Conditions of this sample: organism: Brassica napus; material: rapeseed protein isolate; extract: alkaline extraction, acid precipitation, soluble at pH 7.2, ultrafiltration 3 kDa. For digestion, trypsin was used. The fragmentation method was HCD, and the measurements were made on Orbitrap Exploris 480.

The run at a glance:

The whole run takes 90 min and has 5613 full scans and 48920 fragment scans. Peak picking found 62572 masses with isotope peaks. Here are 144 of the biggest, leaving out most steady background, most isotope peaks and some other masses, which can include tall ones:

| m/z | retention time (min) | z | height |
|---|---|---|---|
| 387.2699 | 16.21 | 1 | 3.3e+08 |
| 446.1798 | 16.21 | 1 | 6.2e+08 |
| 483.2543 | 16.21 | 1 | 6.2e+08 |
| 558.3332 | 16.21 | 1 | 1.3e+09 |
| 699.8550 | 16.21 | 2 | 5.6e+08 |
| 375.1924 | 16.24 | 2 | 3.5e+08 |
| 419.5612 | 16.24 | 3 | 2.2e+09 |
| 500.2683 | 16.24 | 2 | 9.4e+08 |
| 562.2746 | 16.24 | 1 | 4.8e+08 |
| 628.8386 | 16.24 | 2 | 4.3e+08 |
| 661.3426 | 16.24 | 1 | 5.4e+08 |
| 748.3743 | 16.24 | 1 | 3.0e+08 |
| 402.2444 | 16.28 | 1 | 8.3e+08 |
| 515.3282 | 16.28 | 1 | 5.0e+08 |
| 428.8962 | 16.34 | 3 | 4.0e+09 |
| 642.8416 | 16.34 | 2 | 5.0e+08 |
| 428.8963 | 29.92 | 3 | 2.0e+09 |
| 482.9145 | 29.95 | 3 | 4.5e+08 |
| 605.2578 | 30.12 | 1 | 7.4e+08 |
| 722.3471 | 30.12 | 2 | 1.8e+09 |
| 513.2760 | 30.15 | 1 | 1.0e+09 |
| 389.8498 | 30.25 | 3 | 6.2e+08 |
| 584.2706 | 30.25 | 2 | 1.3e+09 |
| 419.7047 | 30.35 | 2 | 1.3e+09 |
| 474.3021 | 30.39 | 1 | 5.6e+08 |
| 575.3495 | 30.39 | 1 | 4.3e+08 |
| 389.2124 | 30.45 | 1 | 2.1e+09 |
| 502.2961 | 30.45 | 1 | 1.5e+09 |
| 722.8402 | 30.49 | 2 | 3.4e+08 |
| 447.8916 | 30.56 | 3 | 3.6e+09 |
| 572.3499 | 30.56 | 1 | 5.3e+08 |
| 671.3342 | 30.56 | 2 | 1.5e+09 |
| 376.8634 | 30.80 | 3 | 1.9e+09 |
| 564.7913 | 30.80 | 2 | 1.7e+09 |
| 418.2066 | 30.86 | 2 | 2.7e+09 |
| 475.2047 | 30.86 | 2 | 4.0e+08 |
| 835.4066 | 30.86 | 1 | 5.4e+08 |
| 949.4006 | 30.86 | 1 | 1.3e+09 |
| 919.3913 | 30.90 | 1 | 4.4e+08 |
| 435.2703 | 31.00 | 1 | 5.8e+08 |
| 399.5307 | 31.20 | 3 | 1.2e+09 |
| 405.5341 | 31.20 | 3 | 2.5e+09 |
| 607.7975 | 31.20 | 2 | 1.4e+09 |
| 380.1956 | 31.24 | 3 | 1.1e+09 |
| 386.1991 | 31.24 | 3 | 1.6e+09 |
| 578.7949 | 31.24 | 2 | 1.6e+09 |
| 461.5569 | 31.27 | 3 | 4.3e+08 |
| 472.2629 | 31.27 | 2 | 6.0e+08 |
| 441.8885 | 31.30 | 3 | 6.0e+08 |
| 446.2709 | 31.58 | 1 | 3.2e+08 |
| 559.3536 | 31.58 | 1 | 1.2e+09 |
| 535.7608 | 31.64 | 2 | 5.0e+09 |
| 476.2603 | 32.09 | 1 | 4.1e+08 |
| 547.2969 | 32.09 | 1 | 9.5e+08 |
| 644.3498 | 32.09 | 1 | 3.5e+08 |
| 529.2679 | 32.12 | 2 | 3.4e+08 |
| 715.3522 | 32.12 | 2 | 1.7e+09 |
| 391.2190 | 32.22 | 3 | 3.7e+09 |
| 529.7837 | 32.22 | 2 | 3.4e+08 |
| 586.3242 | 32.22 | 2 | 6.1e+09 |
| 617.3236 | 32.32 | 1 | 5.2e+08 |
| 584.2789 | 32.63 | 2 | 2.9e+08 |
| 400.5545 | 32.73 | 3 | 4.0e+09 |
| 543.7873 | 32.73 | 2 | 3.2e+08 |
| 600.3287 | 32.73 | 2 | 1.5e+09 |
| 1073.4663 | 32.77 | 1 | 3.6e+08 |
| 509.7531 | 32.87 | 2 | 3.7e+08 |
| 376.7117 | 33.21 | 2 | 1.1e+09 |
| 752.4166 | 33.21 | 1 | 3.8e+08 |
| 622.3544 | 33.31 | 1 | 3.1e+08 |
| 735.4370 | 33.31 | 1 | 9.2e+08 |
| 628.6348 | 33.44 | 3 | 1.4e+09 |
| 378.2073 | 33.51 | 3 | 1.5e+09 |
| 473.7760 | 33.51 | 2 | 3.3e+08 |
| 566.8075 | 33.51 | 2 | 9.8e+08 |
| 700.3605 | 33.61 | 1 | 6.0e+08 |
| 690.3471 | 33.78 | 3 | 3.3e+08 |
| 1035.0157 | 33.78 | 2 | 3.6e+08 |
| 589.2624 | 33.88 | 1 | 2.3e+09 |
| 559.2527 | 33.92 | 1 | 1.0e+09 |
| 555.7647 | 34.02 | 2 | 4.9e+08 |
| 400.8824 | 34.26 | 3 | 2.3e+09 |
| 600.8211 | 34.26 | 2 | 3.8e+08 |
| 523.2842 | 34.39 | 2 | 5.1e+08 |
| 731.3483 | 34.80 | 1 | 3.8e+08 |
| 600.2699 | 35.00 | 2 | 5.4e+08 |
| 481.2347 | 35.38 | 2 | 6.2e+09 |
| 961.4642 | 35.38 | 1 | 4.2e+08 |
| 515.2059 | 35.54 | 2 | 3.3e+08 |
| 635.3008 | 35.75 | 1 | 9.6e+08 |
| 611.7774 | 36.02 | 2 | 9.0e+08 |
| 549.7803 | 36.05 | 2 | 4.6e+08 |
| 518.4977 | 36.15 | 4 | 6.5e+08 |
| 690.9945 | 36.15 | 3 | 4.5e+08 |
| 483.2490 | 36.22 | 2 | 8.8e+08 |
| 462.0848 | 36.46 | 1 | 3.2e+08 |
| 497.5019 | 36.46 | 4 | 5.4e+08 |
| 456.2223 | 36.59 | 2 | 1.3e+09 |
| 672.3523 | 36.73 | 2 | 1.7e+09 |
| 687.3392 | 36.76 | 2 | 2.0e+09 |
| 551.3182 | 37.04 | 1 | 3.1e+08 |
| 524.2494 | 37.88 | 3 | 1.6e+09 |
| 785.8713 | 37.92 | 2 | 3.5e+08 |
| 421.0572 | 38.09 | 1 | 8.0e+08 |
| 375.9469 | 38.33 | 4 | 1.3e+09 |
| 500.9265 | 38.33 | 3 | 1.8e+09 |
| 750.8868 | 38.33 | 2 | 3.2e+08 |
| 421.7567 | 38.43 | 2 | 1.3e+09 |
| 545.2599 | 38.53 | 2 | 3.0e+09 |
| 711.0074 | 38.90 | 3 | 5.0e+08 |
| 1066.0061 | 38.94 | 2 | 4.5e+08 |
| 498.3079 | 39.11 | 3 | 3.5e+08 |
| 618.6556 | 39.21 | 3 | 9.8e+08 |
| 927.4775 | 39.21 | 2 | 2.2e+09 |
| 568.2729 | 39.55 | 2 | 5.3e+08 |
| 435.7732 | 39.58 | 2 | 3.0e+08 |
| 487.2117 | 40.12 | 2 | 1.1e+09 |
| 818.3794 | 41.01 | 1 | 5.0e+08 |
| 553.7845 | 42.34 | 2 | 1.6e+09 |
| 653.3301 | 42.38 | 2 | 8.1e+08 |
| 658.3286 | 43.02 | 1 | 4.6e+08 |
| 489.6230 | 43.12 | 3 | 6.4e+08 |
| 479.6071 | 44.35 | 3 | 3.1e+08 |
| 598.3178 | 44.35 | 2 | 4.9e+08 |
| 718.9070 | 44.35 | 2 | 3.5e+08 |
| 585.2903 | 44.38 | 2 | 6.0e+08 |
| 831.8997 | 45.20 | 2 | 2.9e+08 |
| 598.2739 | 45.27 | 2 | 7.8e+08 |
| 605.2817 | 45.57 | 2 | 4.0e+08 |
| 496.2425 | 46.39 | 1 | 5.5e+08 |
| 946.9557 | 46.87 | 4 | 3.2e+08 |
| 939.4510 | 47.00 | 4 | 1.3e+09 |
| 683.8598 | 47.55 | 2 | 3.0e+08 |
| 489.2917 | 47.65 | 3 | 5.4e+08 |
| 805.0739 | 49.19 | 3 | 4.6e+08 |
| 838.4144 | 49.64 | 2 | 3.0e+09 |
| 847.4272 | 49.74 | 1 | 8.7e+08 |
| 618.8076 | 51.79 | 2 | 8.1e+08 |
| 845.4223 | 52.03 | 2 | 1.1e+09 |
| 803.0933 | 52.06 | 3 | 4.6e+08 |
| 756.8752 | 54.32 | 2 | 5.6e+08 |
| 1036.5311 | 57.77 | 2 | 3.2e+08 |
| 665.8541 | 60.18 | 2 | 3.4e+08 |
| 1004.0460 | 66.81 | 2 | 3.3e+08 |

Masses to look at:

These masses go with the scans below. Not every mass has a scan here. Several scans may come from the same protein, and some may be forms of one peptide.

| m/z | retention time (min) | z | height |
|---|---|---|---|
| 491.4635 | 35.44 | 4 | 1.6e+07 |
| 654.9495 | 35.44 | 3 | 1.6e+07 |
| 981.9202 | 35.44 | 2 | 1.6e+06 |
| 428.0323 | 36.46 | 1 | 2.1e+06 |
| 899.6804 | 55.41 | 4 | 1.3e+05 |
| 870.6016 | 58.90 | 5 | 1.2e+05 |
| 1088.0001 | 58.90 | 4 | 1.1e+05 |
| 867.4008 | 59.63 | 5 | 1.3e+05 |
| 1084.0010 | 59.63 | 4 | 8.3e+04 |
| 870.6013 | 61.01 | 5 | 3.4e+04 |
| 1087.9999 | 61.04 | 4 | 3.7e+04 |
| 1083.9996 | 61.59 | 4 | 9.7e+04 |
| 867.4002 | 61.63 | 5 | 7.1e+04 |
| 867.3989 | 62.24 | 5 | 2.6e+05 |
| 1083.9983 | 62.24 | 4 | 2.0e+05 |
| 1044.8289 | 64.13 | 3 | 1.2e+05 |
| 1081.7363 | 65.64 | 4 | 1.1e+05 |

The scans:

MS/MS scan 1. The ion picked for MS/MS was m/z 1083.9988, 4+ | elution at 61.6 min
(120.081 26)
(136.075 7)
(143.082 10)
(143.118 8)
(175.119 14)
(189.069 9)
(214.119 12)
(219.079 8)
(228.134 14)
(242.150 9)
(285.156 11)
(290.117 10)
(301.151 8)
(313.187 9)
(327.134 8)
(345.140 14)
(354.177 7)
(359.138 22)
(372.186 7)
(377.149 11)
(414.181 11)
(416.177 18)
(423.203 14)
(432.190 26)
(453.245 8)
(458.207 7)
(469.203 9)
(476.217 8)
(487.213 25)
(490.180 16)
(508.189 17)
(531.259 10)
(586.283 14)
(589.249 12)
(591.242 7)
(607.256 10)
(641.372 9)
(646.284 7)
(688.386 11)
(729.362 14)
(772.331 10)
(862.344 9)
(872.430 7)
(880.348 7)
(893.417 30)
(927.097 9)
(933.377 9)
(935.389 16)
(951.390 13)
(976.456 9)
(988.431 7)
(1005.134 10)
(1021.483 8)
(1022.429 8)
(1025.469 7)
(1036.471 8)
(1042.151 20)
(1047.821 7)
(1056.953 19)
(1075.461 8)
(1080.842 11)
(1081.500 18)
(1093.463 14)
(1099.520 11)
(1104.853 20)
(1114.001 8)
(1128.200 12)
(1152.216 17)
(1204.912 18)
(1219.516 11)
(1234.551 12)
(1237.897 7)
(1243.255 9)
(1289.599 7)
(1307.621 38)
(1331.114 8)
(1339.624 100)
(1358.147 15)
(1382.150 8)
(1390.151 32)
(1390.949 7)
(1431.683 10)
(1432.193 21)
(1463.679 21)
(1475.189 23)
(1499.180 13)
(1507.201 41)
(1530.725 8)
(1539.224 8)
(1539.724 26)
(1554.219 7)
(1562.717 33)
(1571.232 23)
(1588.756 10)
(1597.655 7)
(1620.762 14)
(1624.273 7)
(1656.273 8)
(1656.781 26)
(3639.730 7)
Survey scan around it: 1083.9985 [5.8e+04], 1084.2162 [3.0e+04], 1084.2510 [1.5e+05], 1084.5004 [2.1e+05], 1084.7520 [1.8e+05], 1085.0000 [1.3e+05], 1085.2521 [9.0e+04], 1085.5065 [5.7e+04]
Peptide matches:
1. MGTSMVDSAAAAVQSFTPINQIHQHLC(+57.02)AFHFYAYDM(+15.99)TR	99%
Source protein: BnaC05g03600D protein (BnaC05g03600D, A0A078FAS4)
Fragment annotation:
175.119,y1
423.203,y3
772.331,y6
935.389,y7
1219.516,y9
1597.655,y12
988.431,y15(2+)
1056.953,y16(2+)
1234.551,y19(2+)
1339.624,y21(2+)
893.417,y21(3+)
1390.151,y22(2+)
927.097,y22(3+)
1463.679,y23(2+)
1507.201,y24(2+)
1005.134,y24(3+)
1571.232,y25(2+)
1047.821,y25(3+)
1620.762,y26(2+)
1080.842,y26(3+)
1656.273,y27(2+)
1128.200,y28(3+)
189.069,b2
290.117,b3
377.149,b4
508.189,b5
607.256,b6
880.348,b9
951.390,b10
1022.429,b11
1093.463,b12
1307.621,y21-64(2+)
1331.114,y21-17(2+)
1358.147,y22-64(2+)
1431.683,y23-64(2+)
1539.224,y25-64(2+)
1562.717,y25-17(2+)
1588.756,y26-64(2+)
1624.273,y27-64(2+)
359.138,b4-18
490.180,b5-18
589.249,b6-18
862.344,b9-18
933.377,b10-18
1075.461,b12-18
1475.189,b28-18(2+)
143.082,int AA
214.119,int AAA
219.079,int SM
228.134,int VQ
242.150,int QI
285.156,int AAAA
301.151,int SAAA
313.187,int AAAV
345.140,int DSAA
453.245,int PINQ
120.081,imm F
136.075,imm Y
1432.193,y23-64(2+) iso1
1539.724,y25-64(2+) iso1
1656.781,y27(2+) iso1

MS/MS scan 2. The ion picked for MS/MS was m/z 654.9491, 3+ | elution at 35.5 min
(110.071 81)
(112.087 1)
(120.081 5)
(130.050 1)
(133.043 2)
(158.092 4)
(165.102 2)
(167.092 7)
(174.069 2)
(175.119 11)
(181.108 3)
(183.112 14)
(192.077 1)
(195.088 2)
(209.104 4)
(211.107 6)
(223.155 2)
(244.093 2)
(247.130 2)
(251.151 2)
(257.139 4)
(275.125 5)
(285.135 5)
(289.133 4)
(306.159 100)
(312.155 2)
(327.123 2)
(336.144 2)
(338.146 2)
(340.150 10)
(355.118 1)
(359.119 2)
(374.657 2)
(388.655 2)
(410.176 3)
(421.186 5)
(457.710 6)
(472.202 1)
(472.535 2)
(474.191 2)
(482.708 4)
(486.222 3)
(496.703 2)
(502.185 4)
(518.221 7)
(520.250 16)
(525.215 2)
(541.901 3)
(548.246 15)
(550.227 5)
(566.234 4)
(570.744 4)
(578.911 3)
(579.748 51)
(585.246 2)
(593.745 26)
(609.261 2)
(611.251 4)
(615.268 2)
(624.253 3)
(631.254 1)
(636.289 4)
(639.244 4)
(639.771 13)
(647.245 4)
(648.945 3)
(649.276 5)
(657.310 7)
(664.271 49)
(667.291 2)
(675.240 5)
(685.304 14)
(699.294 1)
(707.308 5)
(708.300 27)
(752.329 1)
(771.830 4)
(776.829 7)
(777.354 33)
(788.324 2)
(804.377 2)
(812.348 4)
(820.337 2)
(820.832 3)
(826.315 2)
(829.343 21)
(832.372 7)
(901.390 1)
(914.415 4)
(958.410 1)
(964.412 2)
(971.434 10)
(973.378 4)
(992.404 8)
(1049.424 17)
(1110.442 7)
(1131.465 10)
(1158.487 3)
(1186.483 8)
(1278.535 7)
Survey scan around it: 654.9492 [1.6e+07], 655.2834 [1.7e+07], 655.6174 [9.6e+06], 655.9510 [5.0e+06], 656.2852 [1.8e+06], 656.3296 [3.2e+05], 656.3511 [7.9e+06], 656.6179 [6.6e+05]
Peptide matches:
1. (-17.03)-QVEAHHFC(+57.02)GHINEDMR	99%
Source protein: BnaC05g03600D protein (BnaC05g03600D, A0A078FAS4)
Fragment annotation:
175.119,y1
306.159,y2
421.186,y3
550.227,y4
664.271,y5
777.354,y6
914.415,y7
457.710,y7(2+)
971.434,y8
486.222,y8(2+)
1131.465,y9
566.234,y9(2+)
1278.535,y10
639.771,y10(2+)
708.300,y11(2+)
776.829,y12(2+)
812.348,y13(2+)
541.901,y13(3+)
211.107,b2
340.150,b3
548.246,b5
685.304,b6
832.372,b7
992.404,b8
496.703,b8(2+)
1049.424,b9
525.215,b9(2+)
1186.483,b10
593.745,b10(2+)
707.308,b12(2+)
771.830,b13(2+)
829.343,b14(2+)
158.092,y1-17
289.133,y2-17
647.245,y5-17
631.254,y10-17(2+)
699.294,y11-18(2+)
667.291,b6-18
820.337,b14-18(2+)
820.832,b14-17(2+)
183.112,a2
312.155,a3
520.250,a5
657.310,a6
804.377,a7
964.412,a8
1158.487,a10
648.945,precursor-18(3+)
649.276,precursor-17(3+)
167.092,int GH-28
181.108,int AH-28
195.088,int GH
209.104,int AH
223.155,int HI-28
244.093,int NE
247.130,int HH-28
251.151,int HI
257.139,int HF-28
275.125,int HH
285.135,int HF
338.146,int EAH
355.118,int C(+57.02)GH
359.119,int NED
472.202,int INED
502.185,int HFC(+57.02)G
110.071,imm H
112.087,imm R-17
120.081,imm F
133.043,imm C(cam)

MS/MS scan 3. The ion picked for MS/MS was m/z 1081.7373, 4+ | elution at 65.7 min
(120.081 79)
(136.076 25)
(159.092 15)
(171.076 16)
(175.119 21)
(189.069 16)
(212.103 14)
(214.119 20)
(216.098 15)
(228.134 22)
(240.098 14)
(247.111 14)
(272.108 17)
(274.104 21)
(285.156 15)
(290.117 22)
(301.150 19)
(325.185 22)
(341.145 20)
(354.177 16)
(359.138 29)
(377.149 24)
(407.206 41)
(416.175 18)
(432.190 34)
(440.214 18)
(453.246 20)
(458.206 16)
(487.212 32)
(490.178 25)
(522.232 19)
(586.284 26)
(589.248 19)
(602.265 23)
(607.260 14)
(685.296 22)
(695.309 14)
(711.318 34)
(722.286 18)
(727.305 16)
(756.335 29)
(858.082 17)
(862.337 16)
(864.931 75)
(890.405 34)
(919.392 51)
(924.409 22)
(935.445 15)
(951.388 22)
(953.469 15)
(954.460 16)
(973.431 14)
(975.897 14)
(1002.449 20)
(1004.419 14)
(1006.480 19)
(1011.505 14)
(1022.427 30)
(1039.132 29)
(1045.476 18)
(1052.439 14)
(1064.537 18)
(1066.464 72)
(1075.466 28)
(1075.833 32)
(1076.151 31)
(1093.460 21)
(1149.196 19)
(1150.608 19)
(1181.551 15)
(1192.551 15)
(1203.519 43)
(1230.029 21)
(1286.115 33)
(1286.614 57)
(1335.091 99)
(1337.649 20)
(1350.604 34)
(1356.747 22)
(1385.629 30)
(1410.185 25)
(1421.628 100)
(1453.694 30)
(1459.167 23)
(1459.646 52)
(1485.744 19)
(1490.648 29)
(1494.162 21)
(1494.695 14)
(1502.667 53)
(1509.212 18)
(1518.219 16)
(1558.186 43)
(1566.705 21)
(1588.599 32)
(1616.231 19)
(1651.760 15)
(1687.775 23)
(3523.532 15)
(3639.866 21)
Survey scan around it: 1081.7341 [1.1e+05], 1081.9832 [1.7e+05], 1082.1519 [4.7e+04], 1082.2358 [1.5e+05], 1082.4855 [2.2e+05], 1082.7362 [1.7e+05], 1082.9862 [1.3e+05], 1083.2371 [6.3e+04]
Peptide matches:
1. MGTSMVDSAAAAVQSFTPINQIHQH(+15.99)LC(+47.98)AFHFYAYDMTR	20%
2. MGTSMVDSAAAAVQSFTPINQIH(+15.99)QHLC(+47.98)AFHFYAYDMTR	20%
These differ only in where the modification sits.
Source protein: BnaC05g03600D protein (BnaC05g03600D, A0A078FAS4), if the peptide is right
Fragment annotation, taking the likeliest candidate:
175.119,y1
407.206,y3
522.232,y4
685.296,y5
756.335,y6
919.392,y7
1066.464,y8
1203.519,y9
602.265,y9(2+)
1350.604,y10
1421.628,y11
711.318,y11(2+)
1052.439,y16(2+)
1230.029,y19(2+)
1335.091,y21(2+)
890.405,y21(3+)
1385.629,y22(2+)
1459.167,y23(2+)
1502.667,y24(2+)
1566.705,y25(2+)
1616.231,y26(2+)
1651.760,y27(2+)
189.069,b2
290.117,b3
377.149,b4
607.260,b6
722.286,b7
951.388,b10
1022.427,b11
1093.460,b12
1494.162,y24-17(2+)
1558.186,y25-17(2+)
272.108,b3-18
359.138,b4-18
490.178,b5-18
589.248,b6-18
862.337,b9-18
1004.419,b11-18
1075.466,b12-18
214.119,int AAA
216.098,int QS
228.134,int VQ
274.104,int DSA
285.156,int AAAA
301.150,int SAAA
325.185,int PIN
453.246,int PINQ
120.081,imm F
136.076,imm Y

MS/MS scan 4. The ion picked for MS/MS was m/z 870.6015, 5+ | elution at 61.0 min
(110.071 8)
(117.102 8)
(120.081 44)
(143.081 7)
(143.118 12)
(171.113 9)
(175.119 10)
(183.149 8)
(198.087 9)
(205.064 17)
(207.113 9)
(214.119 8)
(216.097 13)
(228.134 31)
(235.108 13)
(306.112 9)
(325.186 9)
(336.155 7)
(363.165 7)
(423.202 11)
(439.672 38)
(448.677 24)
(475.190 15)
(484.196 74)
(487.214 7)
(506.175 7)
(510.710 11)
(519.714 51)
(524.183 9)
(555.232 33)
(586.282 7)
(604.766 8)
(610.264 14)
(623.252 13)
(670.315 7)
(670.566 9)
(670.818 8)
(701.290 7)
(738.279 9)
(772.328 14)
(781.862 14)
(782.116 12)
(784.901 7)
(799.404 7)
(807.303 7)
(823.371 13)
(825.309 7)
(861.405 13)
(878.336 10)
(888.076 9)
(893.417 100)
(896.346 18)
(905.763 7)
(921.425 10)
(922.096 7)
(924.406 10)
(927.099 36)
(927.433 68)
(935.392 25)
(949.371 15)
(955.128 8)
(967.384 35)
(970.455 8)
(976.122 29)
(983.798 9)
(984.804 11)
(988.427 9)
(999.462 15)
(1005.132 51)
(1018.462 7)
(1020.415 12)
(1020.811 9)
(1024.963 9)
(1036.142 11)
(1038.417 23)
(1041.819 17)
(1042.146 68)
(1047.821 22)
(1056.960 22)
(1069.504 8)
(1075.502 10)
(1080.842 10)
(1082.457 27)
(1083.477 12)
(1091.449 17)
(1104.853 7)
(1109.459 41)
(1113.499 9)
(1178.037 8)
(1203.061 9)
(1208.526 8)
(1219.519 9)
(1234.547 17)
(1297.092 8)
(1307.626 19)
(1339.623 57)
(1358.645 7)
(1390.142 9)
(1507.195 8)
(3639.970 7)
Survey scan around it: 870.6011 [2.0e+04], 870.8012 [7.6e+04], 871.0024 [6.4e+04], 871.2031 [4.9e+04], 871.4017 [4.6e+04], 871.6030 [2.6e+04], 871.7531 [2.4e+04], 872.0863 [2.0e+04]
Compared with scan 1, the neutral mass is about 16.01 Da heavier. Shared peaks include that scan's y21(2+), y21(3+), y22(2+), y22(3+), y24(2+), y24(3+), y25(3+) and y26(3+). Shifted by that mass: that scan's b5 to 524.183, b6 to 623.252, b9 to 896.346, b10 to 967.384, b11 to 1038.417.
Peptide matches:
1. M(+15.99)GTSMVDSAAAAVQSFTPINQIHQHLC(+57.02)AFHFYAYDM(+15.99)TR	99%
Source protein: BnaC05g03600D protein (BnaC05g03600D, A0A078FAS4)
Fragment annotation:
175.119,y1
423.202,y3
701.290,y5
772.328,y6
935.392,y7
1082.457,y8
1219.519,y9
610.264,y9(2+)
924.406,y14(2+)
988.427,y15(2+)
1056.960,y16(2+)
1113.499,y17(2+)
1234.547,y19(2+)
823.371,y19(3+)
1339.623,y21(2+)
893.417,y21(3+)
1390.142,y22(2+)
927.099,y22(3+)
976.122,y23(3+)
1507.195,y24(2+)
1005.132,y24(3+)
1047.821,y25(3+)
1080.842,y26(3+)
205.064,b2
306.112,b3
524.183,b5
623.252,b6
738.279,b7
825.309,b8
896.346,b9
967.384,b10
1038.417,b11
1109.459,b12
1208.526,b13
1018.462,y8-64
1024.963,y16-64(2+)
1307.626,y21-64(2+)
506.175,b5-18
807.303,b8-18
878.336,b9-18
949.371,b10-18
1020.415,b11-18
1091.449,b12-18
143.081,int AA
143.118,int AV-28
171.113,int AV
198.087,int QS-18
207.113,int SF-28
214.119,int AAA
216.097,int QS
228.134,int VQ
235.108,int SF
325.186,int PIN
336.155,int SFT
363.165,int QSF
110.071,imm H
120.081,imm F
927.433,y22(3+) iso1

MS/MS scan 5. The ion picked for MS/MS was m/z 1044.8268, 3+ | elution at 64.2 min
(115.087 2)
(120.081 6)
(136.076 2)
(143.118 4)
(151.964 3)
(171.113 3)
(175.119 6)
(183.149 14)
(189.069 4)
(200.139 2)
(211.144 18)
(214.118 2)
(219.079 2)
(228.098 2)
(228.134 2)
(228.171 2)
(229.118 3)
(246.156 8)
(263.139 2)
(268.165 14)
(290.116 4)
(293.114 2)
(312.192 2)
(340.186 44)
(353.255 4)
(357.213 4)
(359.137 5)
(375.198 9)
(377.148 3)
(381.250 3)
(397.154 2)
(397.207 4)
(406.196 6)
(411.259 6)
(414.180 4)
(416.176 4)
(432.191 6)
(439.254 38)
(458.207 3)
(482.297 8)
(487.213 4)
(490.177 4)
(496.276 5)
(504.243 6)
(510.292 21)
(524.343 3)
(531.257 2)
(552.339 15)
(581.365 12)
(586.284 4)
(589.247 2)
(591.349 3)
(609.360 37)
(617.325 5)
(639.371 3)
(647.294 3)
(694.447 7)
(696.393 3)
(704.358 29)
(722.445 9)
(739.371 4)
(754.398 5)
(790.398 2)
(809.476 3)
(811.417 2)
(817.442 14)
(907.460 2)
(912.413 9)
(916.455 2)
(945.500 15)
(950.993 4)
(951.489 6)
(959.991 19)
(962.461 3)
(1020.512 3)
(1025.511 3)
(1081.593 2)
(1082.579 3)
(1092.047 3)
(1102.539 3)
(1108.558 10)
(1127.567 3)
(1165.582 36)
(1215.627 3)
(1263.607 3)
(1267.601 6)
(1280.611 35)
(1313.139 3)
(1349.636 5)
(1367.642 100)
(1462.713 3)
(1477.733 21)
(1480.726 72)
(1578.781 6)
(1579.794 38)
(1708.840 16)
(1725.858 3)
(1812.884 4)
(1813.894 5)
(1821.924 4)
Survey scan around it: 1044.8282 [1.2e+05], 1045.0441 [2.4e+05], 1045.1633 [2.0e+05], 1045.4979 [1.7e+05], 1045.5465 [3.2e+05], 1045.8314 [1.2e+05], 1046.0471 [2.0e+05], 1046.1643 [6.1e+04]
Compared with scan 1, this peptide measures about 1200.51 Da lighter. Recurring here: that scan's b2, b3 and b4. Moved by the same mass, divided by the ion's charge: scan 1's y12 to 397.154 (y3 here), y21(2+) to 739.371 (y12(2+) here), y26(2+) to 1020.512 (y17(2+) here).
Peptide matches:
1. MGTSMVDSAAAAVQSFTPINQIHQHLC(+57.02)AF	90%
Source protein: BnaC05g03600D protein (BnaC05g03600D, A0A078FAS4)
Fragment annotation:
397.154,y3
647.294,y5
912.413,y7
1267.601,y10
1477.733,y12
739.371,y12(2+)
1578.781,y13
1725.858,y14
1812.884,y15
1020.512,y17(2+)
1263.607,y23(2+)
1313.139,y24(2+)
189.069,b2
290.116,b3
377.148,b4
962.461,y16-17(2+)
359.137,b4-18
490.177,b5-18
589.247,b6-18
120.081,imm F
1813.894,y15 iso1

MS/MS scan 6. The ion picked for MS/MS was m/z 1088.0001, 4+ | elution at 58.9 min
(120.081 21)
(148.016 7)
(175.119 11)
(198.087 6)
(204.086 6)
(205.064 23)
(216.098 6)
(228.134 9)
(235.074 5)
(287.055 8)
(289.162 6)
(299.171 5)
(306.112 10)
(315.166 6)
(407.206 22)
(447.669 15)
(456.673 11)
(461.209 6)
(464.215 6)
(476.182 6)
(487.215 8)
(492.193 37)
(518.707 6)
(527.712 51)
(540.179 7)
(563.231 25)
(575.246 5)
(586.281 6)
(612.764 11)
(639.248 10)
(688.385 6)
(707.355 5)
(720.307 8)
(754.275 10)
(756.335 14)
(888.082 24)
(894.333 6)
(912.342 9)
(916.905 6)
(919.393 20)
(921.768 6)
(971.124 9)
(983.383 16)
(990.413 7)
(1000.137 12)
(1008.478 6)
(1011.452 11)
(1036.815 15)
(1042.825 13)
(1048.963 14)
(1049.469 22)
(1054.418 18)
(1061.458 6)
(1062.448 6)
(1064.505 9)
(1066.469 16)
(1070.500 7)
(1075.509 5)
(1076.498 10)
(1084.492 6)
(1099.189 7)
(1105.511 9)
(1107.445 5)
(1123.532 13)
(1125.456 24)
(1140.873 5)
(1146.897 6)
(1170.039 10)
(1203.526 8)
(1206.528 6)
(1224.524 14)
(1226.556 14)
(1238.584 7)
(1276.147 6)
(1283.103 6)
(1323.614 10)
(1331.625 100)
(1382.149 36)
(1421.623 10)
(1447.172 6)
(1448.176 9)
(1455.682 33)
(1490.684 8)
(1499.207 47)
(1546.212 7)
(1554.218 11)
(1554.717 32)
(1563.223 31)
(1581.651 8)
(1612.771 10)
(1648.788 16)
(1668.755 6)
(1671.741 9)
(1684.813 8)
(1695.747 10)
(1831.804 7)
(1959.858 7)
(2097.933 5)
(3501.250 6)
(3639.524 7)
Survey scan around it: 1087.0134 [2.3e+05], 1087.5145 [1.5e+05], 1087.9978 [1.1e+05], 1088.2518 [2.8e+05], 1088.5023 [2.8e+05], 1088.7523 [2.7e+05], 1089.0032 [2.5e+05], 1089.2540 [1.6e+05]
The same neutral mass as scan 4, in a different charge state, but 2 min earlier. A modification may sit on another residue here, which would move the fragments between the two sites. Recurring here: scan 4's b2, b3 and y1.
Peptide matches:
1. M(+15.99)GTSM(+15.99)VDSAAAAVQSFTPINQIHQHLC(+57.02)AFHFYAYDMTR	99%
Source protein: BnaC05g03600D protein (BnaC05g03600D, A0A078FAS4)
Fragment annotation:
175.119,y1
407.206,y3
756.335,y6
919.393,y7
1066.469,y8
1203.526,y9
1421.623,y11
1581.651,y12
1831.804,y14
1959.858,y15
1048.963,y16(2+)
1105.511,y17(2+)
1226.556,y19(2+)
1283.103,y20(2+)
1331.625,y21(2+)
888.082,y21(3+)
1382.149,y22(2+)
921.768,y22(3+)
1455.682,y23(2+)
1499.207,y24(2+)
1563.223,y25(2+)
1612.771,y26(2+)
1075.509,y26(3+)
1099.189,y27(3+)
205.064,b2
306.112,b3
540.179,b5
639.248,b6
754.275,b7
912.342,b9
983.383,b10
1054.418,b11
1125.456,b12
1224.524,b13
1447.172,y23-17(2+)
1490.684,y24-17(2+)
1554.218,y25-18(2+)
1554.717,y25-17(2+)
476.182,b5-64
575.246,b6-64
894.333,b9-18
990.413,b11-64
1061.458,b12-64
1107.445,b12-18
198.087,int QS-18
216.098,int QS
228.134,int VQ
235.074,int SM(+15.99)
299.171,int AVQ
315.166,int VQS
464.215,int QSFT
120.081,imm F
1049.469,y16(2+) iso1

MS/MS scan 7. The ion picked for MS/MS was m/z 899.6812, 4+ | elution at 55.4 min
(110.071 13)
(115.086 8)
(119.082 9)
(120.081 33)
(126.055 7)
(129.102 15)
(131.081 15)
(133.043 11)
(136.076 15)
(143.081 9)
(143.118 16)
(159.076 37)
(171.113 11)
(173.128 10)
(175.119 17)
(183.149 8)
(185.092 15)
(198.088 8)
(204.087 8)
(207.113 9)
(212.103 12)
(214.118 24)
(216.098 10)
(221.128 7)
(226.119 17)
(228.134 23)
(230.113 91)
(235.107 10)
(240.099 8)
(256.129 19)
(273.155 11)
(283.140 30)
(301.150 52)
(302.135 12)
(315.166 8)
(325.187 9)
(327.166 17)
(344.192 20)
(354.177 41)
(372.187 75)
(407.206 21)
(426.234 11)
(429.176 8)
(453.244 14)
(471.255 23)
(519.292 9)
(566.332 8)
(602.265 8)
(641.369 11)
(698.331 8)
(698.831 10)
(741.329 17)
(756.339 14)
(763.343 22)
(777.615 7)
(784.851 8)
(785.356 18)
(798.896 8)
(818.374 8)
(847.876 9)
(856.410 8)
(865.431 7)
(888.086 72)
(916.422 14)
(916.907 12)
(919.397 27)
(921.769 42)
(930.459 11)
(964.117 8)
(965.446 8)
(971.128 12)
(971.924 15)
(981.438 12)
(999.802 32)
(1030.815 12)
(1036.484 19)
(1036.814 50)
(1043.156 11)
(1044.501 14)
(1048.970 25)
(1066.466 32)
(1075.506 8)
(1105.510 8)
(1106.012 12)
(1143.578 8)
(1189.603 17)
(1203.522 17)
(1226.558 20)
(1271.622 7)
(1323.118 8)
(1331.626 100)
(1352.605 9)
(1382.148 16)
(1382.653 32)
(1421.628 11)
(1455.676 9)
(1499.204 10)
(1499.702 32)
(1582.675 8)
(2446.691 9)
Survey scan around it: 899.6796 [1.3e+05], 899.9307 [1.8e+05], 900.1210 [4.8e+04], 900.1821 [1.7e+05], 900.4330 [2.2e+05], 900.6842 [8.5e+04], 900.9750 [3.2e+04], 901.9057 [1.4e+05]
Against scan 6, this peptide measures about 753.28 Da lighter. Shared peaks include that scan's y19(2+), y21(2+), y21(3+), y22(2+), y22(3+), y23(2+), y24(2+) and y26(3+). Moved by the same mass: scan 6's b10 to 230.113 (b3 here), b11 to 301.150 (b4 here), b12 to 372.187 (b5 here), b13 to 471.255 (b6 here).
Peptide matches:
1. SAAAAVQSFTPINQIHQHLC(+57.02)AFHFYAYDMTR	99%
Source protein: BnaC05g03600D protein (BnaC05g03600D, A0A078FAS4)
Fragment annotation:
175.119,y1
407.206,y3
756.339,y6
919.397,y7
1066.466,y8
1203.522,y9
602.265,y9(2+)
1421.628,y11
847.876,y13(2+)
1048.970,y16(2+)
1105.510,y17(2+)
1226.558,y19(2+)
1331.626,y21(2+)
888.086,y21(3+)
1382.148,y22(2+)
921.769,y22(3+)
1455.676,y23(2+)
1499.204,y24(2+)
999.802,y24(3+)
1075.506,y26(3+)
159.076,b2
230.113,b3
301.150,b4
372.187,b5
471.255,b6
971.924,y15-17(2+)
1323.118,y21-17(2+)
212.103,b3-18
283.140,b4-18
354.177,b5-18
453.244,b6-18
131.081,a2
273.155,a4
344.192,a5
115.086,int AA-28
143.081,int AA
143.118,int AV-28
171.113,int AV
198.088,int QS-18
207.113,int SF-28
214.118,int AAA
216.098,int QS
228.134,int VQ
235.107,int SF
315.166,int VQS
325.187,int PIN
426.234,int TPIN
566.332,int PINQI
110.071,imm H
120.081,imm F
133.043,imm C(cam)
136.076,imm Y
1106.012,y17(2+) iso1
1382.653,y22(2+) iso1
1499.702,y24(2+) iso1

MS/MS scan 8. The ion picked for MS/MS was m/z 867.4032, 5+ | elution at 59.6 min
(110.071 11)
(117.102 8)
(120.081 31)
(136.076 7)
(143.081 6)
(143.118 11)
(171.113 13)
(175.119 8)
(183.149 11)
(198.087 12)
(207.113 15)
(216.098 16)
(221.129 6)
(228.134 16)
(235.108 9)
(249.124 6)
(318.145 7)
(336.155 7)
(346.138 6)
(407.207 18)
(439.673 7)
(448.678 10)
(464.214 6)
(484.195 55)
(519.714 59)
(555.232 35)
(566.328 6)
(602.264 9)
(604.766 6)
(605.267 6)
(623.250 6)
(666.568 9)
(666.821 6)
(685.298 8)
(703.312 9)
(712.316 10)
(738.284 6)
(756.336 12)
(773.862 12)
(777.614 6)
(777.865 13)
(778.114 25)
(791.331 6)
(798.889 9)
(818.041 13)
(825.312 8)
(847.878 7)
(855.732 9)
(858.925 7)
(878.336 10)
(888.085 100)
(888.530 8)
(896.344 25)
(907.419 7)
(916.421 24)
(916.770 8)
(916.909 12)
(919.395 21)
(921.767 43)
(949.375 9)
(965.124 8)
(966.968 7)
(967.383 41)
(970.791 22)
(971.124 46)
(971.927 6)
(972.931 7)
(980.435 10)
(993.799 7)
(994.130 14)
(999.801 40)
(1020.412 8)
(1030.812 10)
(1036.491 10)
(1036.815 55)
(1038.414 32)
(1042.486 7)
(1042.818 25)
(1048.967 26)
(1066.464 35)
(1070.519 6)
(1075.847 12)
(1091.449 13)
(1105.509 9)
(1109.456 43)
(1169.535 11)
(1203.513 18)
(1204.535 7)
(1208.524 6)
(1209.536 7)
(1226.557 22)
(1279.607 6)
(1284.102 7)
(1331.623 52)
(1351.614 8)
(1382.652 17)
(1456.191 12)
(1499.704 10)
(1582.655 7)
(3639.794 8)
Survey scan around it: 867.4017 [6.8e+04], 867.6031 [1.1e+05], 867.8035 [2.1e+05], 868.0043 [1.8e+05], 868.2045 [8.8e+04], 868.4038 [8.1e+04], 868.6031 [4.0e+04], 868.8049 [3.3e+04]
Relative to scan 4, the neutral mass is about 15.99 Da lighter. The peaks in common include that scan's b7, b8, b9, b10, b11, b12, b13 and y1. Moved by the same mass: scan 4's y3 to 407.207, y5 to 685.298, y6 to 756.336, y7 to 919.395, y8 to 1066.464.
Peptide matches:
1. M(+15.99)GTSMVDSAAAAVQSFTPINQIHQHLC(+57.02)AFHFYAYDMTR	85%
2. MGTSM(+15.99)VDSAAAAVQSFTPINQIHQHLC(+57.02)AFHFYAYDMTR	15%
These differ only in where the modification sits.
Source protein: BnaC05g03600D protein (BnaC05g03600D, A0A078FAS4)
Fragment annotation, taking the likeliest candidate:
175.119,y1
407.207,y3
685.298,y5
756.336,y6
919.395,y7
1066.464,y8
1203.513,y9
602.264,y9(2+)
791.331,y12(2+)
847.878,y13(2+)
980.435,y15(2+)
1048.967,y16(2+)
1105.509,y17(2+)
1169.535,y18(2+)
1226.557,y19(2+)
818.041,y19(3+)
855.732,y20(3+)
1331.623,y21(2+)
888.085,y21(3+)
921.767,y22(3+)
970.791,y23(3+)
999.801,y24(3+)
1042.486,y25(3+)
623.250,b6
738.284,b7
825.312,b8
896.344,b9
967.383,b10
1038.414,b11
1109.456,b12
1208.524,b13
971.927,y15-17(2+)
878.336,b9-18
949.375,b10-18
1020.412,b11-18
1091.449,b12-18
143.081,int AA
143.118,int AV-28
171.113,int AV
198.087,int QS-18
207.113,int SF-28
216.098,int QS
221.129,int FT-28
228.134,int VQ
235.108,int SF
249.124,int FT
318.145,int SFT-18
336.155,int SFT
464.214,int QSFT
566.328,int PINQI
110.071,imm H
120.081,imm F
136.076,imm Y
971.124,y23(3+) iso1
1042.818,y25(3+) iso1
1209.536,b13 iso1

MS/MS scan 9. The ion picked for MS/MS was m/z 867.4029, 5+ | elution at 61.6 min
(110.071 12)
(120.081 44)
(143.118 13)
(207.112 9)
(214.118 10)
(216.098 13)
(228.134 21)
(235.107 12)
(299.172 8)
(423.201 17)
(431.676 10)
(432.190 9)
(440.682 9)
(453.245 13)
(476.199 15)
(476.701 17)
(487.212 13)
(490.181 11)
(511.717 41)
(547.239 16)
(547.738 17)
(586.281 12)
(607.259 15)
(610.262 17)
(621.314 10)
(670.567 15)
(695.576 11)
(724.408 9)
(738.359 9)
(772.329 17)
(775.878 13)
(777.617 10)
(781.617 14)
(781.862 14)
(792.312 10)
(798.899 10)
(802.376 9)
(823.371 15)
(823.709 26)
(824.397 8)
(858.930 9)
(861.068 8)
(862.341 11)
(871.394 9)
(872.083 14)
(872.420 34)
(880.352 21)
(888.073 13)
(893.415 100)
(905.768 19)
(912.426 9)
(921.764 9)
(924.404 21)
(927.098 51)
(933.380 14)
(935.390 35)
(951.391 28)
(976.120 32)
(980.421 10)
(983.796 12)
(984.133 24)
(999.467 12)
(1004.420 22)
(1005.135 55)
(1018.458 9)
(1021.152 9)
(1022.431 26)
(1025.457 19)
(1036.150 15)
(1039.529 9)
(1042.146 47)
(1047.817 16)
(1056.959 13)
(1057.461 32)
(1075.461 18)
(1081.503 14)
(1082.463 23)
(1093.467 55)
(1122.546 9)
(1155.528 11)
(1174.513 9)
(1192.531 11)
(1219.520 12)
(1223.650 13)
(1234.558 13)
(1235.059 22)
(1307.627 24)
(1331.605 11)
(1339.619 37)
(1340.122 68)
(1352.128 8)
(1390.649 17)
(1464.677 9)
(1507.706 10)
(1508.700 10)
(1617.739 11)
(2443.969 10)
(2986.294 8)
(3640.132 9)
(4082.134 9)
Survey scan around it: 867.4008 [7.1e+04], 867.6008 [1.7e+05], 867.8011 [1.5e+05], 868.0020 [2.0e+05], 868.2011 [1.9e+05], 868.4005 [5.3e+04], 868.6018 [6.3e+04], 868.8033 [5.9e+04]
The same neutral mass as scan 1, at another charge and at about the same time. Recurring here: scan 1's y9, y16(2+), y19(2+), y21(2+), y21(3+), y22(3+), y24(3+) and y25(3+).
Peptide matches:
1. MGTSMVDSAAAAVQSFTPINQIHQHLC(+57.02)AFHFYAYDM(+15.99)TR	99%
Source protein: BnaC05g03600D protein (BnaC05g03600D, A0A078FAS4)
Fragment annotation:
423.201,y3
772.329,y6
935.390,y7
1082.463,y8
1219.520,y9
610.262,y9(2+)
924.404,y14(2+)
1056.959,y16(2+)
1234.558,y19(2+)
823.371,y19(3+)
861.068,y20(3+)
1339.619,y21(2+)
893.415,y21(3+)
927.098,y22(3+)
976.120,y23(3+)
1005.135,y24(3+)
1047.817,y25(3+)
607.259,b6
880.352,b9
951.391,b10
1022.431,b11
1093.467,b12
1192.531,b13
871.394,y7-64
1018.458,y8-64
1307.627,y21-64(2+)
490.181,b5-18
862.341,b9-18
933.380,b10-18
1004.420,b11-18
1075.461,b12-18
1174.513,b13-18
1617.739,b30-17(2+)
207.112,int SF-28
214.118,int AAA
216.098,int QS
228.134,int VQ
235.107,int SF
299.172,int AVQ
453.245,int PINQ
110.071,imm H
120.081,imm F
823.709,y19(3+) iso1
1057.461,y16(2+) iso1
1235.059,y19(2+) iso1
1340.122,y21(2+) iso1

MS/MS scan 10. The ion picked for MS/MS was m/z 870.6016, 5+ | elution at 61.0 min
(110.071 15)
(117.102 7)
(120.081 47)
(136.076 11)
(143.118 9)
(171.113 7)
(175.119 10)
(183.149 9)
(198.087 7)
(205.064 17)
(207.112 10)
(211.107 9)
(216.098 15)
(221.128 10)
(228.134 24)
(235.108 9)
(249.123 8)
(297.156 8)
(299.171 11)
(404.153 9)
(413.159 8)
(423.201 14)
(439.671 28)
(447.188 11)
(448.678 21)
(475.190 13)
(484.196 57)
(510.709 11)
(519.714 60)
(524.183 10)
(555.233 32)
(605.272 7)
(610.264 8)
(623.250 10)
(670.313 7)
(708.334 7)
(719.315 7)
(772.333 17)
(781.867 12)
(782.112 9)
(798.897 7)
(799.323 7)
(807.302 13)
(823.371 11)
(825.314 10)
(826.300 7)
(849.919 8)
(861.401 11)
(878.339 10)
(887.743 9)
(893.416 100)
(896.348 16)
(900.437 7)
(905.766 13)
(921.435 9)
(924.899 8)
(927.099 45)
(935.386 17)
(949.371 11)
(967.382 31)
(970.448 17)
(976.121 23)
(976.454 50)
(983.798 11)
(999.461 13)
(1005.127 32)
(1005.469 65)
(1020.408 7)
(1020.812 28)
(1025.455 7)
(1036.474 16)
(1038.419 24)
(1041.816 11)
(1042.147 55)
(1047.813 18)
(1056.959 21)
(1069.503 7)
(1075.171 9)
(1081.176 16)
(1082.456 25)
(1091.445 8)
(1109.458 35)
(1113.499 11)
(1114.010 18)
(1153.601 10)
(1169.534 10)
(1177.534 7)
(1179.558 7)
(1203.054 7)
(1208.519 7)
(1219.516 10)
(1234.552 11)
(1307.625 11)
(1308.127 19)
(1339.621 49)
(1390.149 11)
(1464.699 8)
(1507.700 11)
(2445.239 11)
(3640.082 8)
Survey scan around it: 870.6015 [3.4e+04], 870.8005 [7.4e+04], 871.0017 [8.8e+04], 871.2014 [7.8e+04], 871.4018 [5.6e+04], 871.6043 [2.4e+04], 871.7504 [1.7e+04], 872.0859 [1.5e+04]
Same precursor as scan 4 and at about the same time. Recurring here: scan 4's y19(3+), y21(2+), y21(3+), y22(2+), y22(3+), y23(3+), y24(3+) and y25(3+).
Peptide matches:
1. M(+15.99)GTSMVDSAAAAVQSFTPINQIHQHLC(+57.02)AFHFYAYDM(+15.99)TR	98%
Source protein: BnaC05g03600D protein (BnaC05g03600D, A0A078FAS4)
Fragment annotation:
175.119,y1
423.201,y3
772.333,y6
935.386,y7
1082.456,y8
1219.516,y9
610.264,y9(2+)
719.315,y11(2+)
799.323,y12(2+)
1056.959,y16(2+)
1113.499,y17(2+)
1177.534,y18(2+)
1234.552,y19(2+)
823.371,y19(3+)
1339.621,y21(2+)
893.416,y21(3+)
1390.149,y22(2+)
927.099,y22(3+)
976.121,y23(3+)
1005.127,y24(3+)
1047.813,y25(3+)
205.064,b2
524.183,b5
623.250,b6
825.314,b8
896.348,b9
967.382,b10
1038.419,b11
1109.458,b12
1208.519,b13
708.334,y6-64
1307.625,y21-64(2+)
807.302,b8-18
878.339,b9-18
949.371,b10-18
1020.408,b11-18
1091.445,b12-18
143.118,int AV-28
171.113,int AV
198.087,int QS-18
207.112,int SF-28
216.098,int QS
221.128,int FT-28
228.134,int VQ
235.108,int SF
249.123,int FT
299.171,int AVQ
110.071,imm H
120.081,imm F
136.076,imm Y
976.454,y23(3+) iso1
1005.469,y24(3+) iso1
1114.010,y17(2+) iso1
1308.127,y21-64(2+) iso1

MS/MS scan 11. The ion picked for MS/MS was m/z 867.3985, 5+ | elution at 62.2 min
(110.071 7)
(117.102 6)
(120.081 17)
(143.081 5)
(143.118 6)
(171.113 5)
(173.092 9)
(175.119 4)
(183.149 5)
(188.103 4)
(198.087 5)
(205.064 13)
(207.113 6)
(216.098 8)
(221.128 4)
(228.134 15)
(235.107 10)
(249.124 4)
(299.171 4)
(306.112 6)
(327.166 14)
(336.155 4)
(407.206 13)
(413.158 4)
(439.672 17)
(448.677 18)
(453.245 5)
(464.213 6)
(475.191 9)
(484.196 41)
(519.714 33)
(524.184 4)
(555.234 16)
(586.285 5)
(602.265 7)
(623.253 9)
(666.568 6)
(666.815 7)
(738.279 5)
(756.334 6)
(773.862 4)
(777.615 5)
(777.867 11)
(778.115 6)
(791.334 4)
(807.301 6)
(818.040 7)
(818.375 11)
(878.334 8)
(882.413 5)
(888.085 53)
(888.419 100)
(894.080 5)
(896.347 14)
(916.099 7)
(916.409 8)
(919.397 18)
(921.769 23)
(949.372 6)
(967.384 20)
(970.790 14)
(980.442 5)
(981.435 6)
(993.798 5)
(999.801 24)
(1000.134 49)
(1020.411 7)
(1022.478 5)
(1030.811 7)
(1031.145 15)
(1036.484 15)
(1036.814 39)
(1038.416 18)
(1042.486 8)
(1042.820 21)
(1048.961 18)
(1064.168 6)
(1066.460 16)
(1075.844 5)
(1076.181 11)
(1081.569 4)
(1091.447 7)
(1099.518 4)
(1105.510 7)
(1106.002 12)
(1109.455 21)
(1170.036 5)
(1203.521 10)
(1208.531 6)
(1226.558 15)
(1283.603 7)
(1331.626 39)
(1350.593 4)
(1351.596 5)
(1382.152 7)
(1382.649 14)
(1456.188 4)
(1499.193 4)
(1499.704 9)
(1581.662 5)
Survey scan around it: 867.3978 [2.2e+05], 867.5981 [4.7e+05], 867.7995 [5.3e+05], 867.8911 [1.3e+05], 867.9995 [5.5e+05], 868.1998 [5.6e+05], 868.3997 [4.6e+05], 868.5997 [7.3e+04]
The same precursor as scan 8, but 3 min later. The peaks in common include scan 8's y19(2+), y19(3+), y21(2+), y21(3+), y22(3+), y23(3+), y24(3+) and y25(3+).
Peptide matches:
1. M(+15.99)GTSMVDSAAAAVQSFTPINQIHQHLC(+57.02)AFHFYAYDMTR	99%
Source protein: BnaC05g03600D protein (BnaC05g03600D, A0A078FAS4)
Fragment annotation:
175.119,y1
407.206,y3
756.334,y6
919.397,y7
1066.460,y8
1203.521,y9
602.265,y9(2+)
1350.593,y10
1581.662,y12
791.334,y12(2+)
916.409,y14(2+)
980.442,y15(2+)
1048.961,y16(2+)
1105.510,y17(2+)
1226.558,y19(2+)
818.040,y19(3+)
1331.626,y21(2+)
888.085,y21(3+)
1382.152,y22(2+)
921.769,y22(3+)
970.790,y23(3+)
1499.193,y24(2+)
999.801,y24(3+)
1042.486,y25(3+)
205.064,b2
306.112,b3
524.184,b5
623.253,b6
738.279,b7
896.347,b9
967.384,b10
1038.416,b11
1109.455,b12
1208.531,b13
807.301,b8-18
878.334,b9-18
949.372,b10-18
1020.411,b11-18
1091.447,b12-18
143.081,int AA
143.118,int AV-28
171.113,int AV
188.103,int QS-28
198.087,int QS-18
207.113,int SF-28
216.098,int QS
221.128,int FT-28
228.134,int VQ
235.107,int SF
249.124,int FT
299.171,int AVQ
336.155,int SFT
453.245,int PINQ
464.213,int QSFT
110.071,imm H
120.081,imm F
818.375,y19(3+) iso1
888.419,y21(3+) iso1
1000.134,y24(3+) iso1
1042.820,y25(3+) iso1
1106.002,y17(2+) iso1
1351.596,y10 iso1
1382.649,y22(2+) iso1
1499.704,y24(2+) iso1

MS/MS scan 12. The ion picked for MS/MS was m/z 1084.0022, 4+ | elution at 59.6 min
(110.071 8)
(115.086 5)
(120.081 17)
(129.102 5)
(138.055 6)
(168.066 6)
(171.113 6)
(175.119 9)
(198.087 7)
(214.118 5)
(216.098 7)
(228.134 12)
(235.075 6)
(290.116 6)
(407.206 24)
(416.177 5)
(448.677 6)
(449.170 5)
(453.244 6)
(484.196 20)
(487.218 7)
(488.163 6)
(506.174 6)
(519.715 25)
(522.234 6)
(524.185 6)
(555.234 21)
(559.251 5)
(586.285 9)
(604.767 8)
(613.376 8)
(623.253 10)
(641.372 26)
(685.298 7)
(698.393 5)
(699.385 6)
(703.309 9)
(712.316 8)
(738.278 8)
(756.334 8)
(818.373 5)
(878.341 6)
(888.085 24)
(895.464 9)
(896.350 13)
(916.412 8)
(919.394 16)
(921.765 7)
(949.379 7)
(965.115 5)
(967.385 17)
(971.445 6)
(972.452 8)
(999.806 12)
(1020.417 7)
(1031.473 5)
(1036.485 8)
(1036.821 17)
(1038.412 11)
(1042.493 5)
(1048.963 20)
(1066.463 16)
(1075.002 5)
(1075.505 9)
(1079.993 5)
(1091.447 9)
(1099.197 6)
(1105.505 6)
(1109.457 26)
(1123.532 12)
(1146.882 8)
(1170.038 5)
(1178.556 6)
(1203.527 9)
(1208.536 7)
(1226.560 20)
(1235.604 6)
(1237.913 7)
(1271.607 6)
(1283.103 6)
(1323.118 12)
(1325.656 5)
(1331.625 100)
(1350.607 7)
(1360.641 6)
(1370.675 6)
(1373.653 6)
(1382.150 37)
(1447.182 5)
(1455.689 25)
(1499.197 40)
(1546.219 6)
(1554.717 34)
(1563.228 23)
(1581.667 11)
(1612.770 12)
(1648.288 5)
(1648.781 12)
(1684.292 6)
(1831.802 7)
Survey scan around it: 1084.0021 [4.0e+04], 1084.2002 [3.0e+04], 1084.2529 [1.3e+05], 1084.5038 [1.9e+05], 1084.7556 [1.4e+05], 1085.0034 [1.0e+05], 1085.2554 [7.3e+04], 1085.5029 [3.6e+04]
The same neutral mass as scan 8, at another charge and at about the same time. The peaks in common include scan 8's y16(2+), y17(2+), y19(2+), y21(2+), y21(3+), y22(3+), y24(3+) and y25(3+).
Peptide matches:
1. M(+15.99)GTSMVDSAAAAVQSFTPINQIHQHLC(+57.02)AFHFYAYDMTR	65%
2. MGTSM(+15.99)VDSAAAAVQSFTPINQIHQHLC(+57.02)AFHFYAYDMTR	35%
These differ only in where the modification sits.
Source protein: BnaC05g03600D protein (BnaC05g03600D, A0A078FAS4)
Fragment annotation, taking the likeliest candidate:
175.119,y1
407.206,y3
522.234,y4
685.298,y5
756.334,y6
919.394,y7
1066.463,y8
1203.527,y9
1350.607,y10
1581.667,y12
1831.802,y14
916.412,y14(2+)
1048.963,y16(2+)
1105.505,y17(2+)
1226.560,y19(2+)
1283.103,y20(2+)
1331.625,y21(2+)
888.085,y21(3+)
1382.150,y22(2+)
921.765,y22(3+)
1455.689,y23(2+)
1499.197,y24(2+)
999.806,y24(3+)
1563.228,y25(2+)
1042.493,y25(3+)
1612.770,y26(2+)
1075.505,y26(3+)
1648.288,y27(2+)
1099.197,y27(3+)
524.185,b5
623.253,b6
738.278,b7
896.350,b9
967.385,b10
1038.412,b11
1109.457,b12
1208.536,b13
971.445,b27(3+)
1323.118,y21-17(2+)
1373.653,y22-17(2+)
1447.182,y23-17(2+)
1554.717,y25-17(2+)
506.174,b5-18
559.251,b6-64
878.341,b9-18
949.379,b10-18
1020.417,b11-18
1091.447,b12-18
1178.556,b23-18(2+)
171.113,int AV
198.087,int QS-18
214.118,int AAA
216.098,int QS
228.134,int VQ
453.244,int PINQ
110.071,imm H
120.081,imm F
1648.781,y27(2+) iso1

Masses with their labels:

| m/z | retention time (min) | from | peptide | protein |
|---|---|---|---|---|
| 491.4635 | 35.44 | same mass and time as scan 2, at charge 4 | (-17.03)-QVEAHHFC(+57.02)GHINEDMR | BnaC05g03600D protein (A0A078FAS4) |
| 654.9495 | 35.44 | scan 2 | (-17.03)-QVEAHHFC(+57.02)GHINEDMR | BnaC05g03600D protein (A0A078FAS4) |
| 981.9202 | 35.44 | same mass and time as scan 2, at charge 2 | (-17.03)-QVEAHHFC(+57.02)GHINEDMR | BnaC05g03600D protein (A0A078FAS4) |
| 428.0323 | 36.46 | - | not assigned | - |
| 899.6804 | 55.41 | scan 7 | SAAAAVQSFTPINQIHQHLC(+57.02)AFHFYAYDMTR | BnaC05g03600D protein (A0A078FAS4) |
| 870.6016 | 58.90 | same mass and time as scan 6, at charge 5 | M(+15.99)GTSM(+15.99)VDSAAAAVQSFTPINQIHQHLC(+57.02)AFHFYAYDMTR | BnaC05g03600D protein (A0A078FAS4) |
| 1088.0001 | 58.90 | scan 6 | M(+15.99)GTSM(+15.99)VDSAAAAVQSFTPINQIHQHLC(+57.02)AFHFYAYDMTR | BnaC05g03600D protein (A0A078FAS4) |
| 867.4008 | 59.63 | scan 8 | M(+15.99)GTSMVDSAAAAVQSFTPINQIHQHLC(+57.02)AFHFYAYDMTR (site uncertain) | BnaC05g03600D protein (A0A078FAS4) |
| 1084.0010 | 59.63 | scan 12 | M(+15.99)GTSMVDSAAAAVQSFTPINQIHQHLC(+57.02)AFHFYAYDMTR (site uncertain) | BnaC05g03600D protein (A0A078FAS4) |
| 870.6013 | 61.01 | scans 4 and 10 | M(+15.99)GTSMVDSAAAAVQSFTPINQIHQHLC(+57.02)AFHFYAYDM(+15.99)TR | BnaC05g03600D protein (A0A078FAS4) |
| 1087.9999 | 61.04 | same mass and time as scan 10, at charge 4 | M(+15.99)GTSMVDSAAAAVQSFTPINQIHQHLC(+57.02)AFHFYAYDM(+15.99)TR | BnaC05g03600D protein (A0A078FAS4) |
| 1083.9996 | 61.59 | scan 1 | MGTSMVDSAAAAVQSFTPINQIHQHLC(+57.02)AFHFYAYDM(+15.99)TR | BnaC05g03600D protein (A0A078FAS4) |
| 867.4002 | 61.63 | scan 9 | MGTSMVDSAAAAVQSFTPINQIHQHLC(+57.02)AFHFYAYDM(+15.99)TR | BnaC05g03600D protein (A0A078FAS4) |
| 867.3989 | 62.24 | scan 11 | M(+15.99)GTSMVDSAAAAVQSFTPINQIHQHLC(+57.02)AFHFYAYDMTR | BnaC05g03600D protein (A0A078FAS4) |
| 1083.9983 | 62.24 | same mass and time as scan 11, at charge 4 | M(+15.99)GTSMVDSAAAAVQSFTPINQIHQHLC(+57.02)AFHFYAYDMTR | BnaC05g03600D protein (A0A078FAS4) |
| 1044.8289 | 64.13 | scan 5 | MGTSMVDSAAAAVQSFTPINQIHQHLC(+57.02)AF | BnaC05g03600D protein (A0A078FAS4) |
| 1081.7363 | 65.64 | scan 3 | MGTSMVDSAAAAVQSFTPINQIHQH(+15.99)LC(+47.98)AFHFYAYDMTR (only a guess) | BnaC05g03600D protein (A0A078FAS4), if the peptide is right |

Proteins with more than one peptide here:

- Scans 1, 2, 4, 5, 6, 7, 8, 9, 10, 11 and 12: 4 peptides of BnaC05g03600D protein (BnaC05g03600D, A0A078FAS4). These scans cover residues 22-75 of its 241 residues. Scan 3 may belong here too.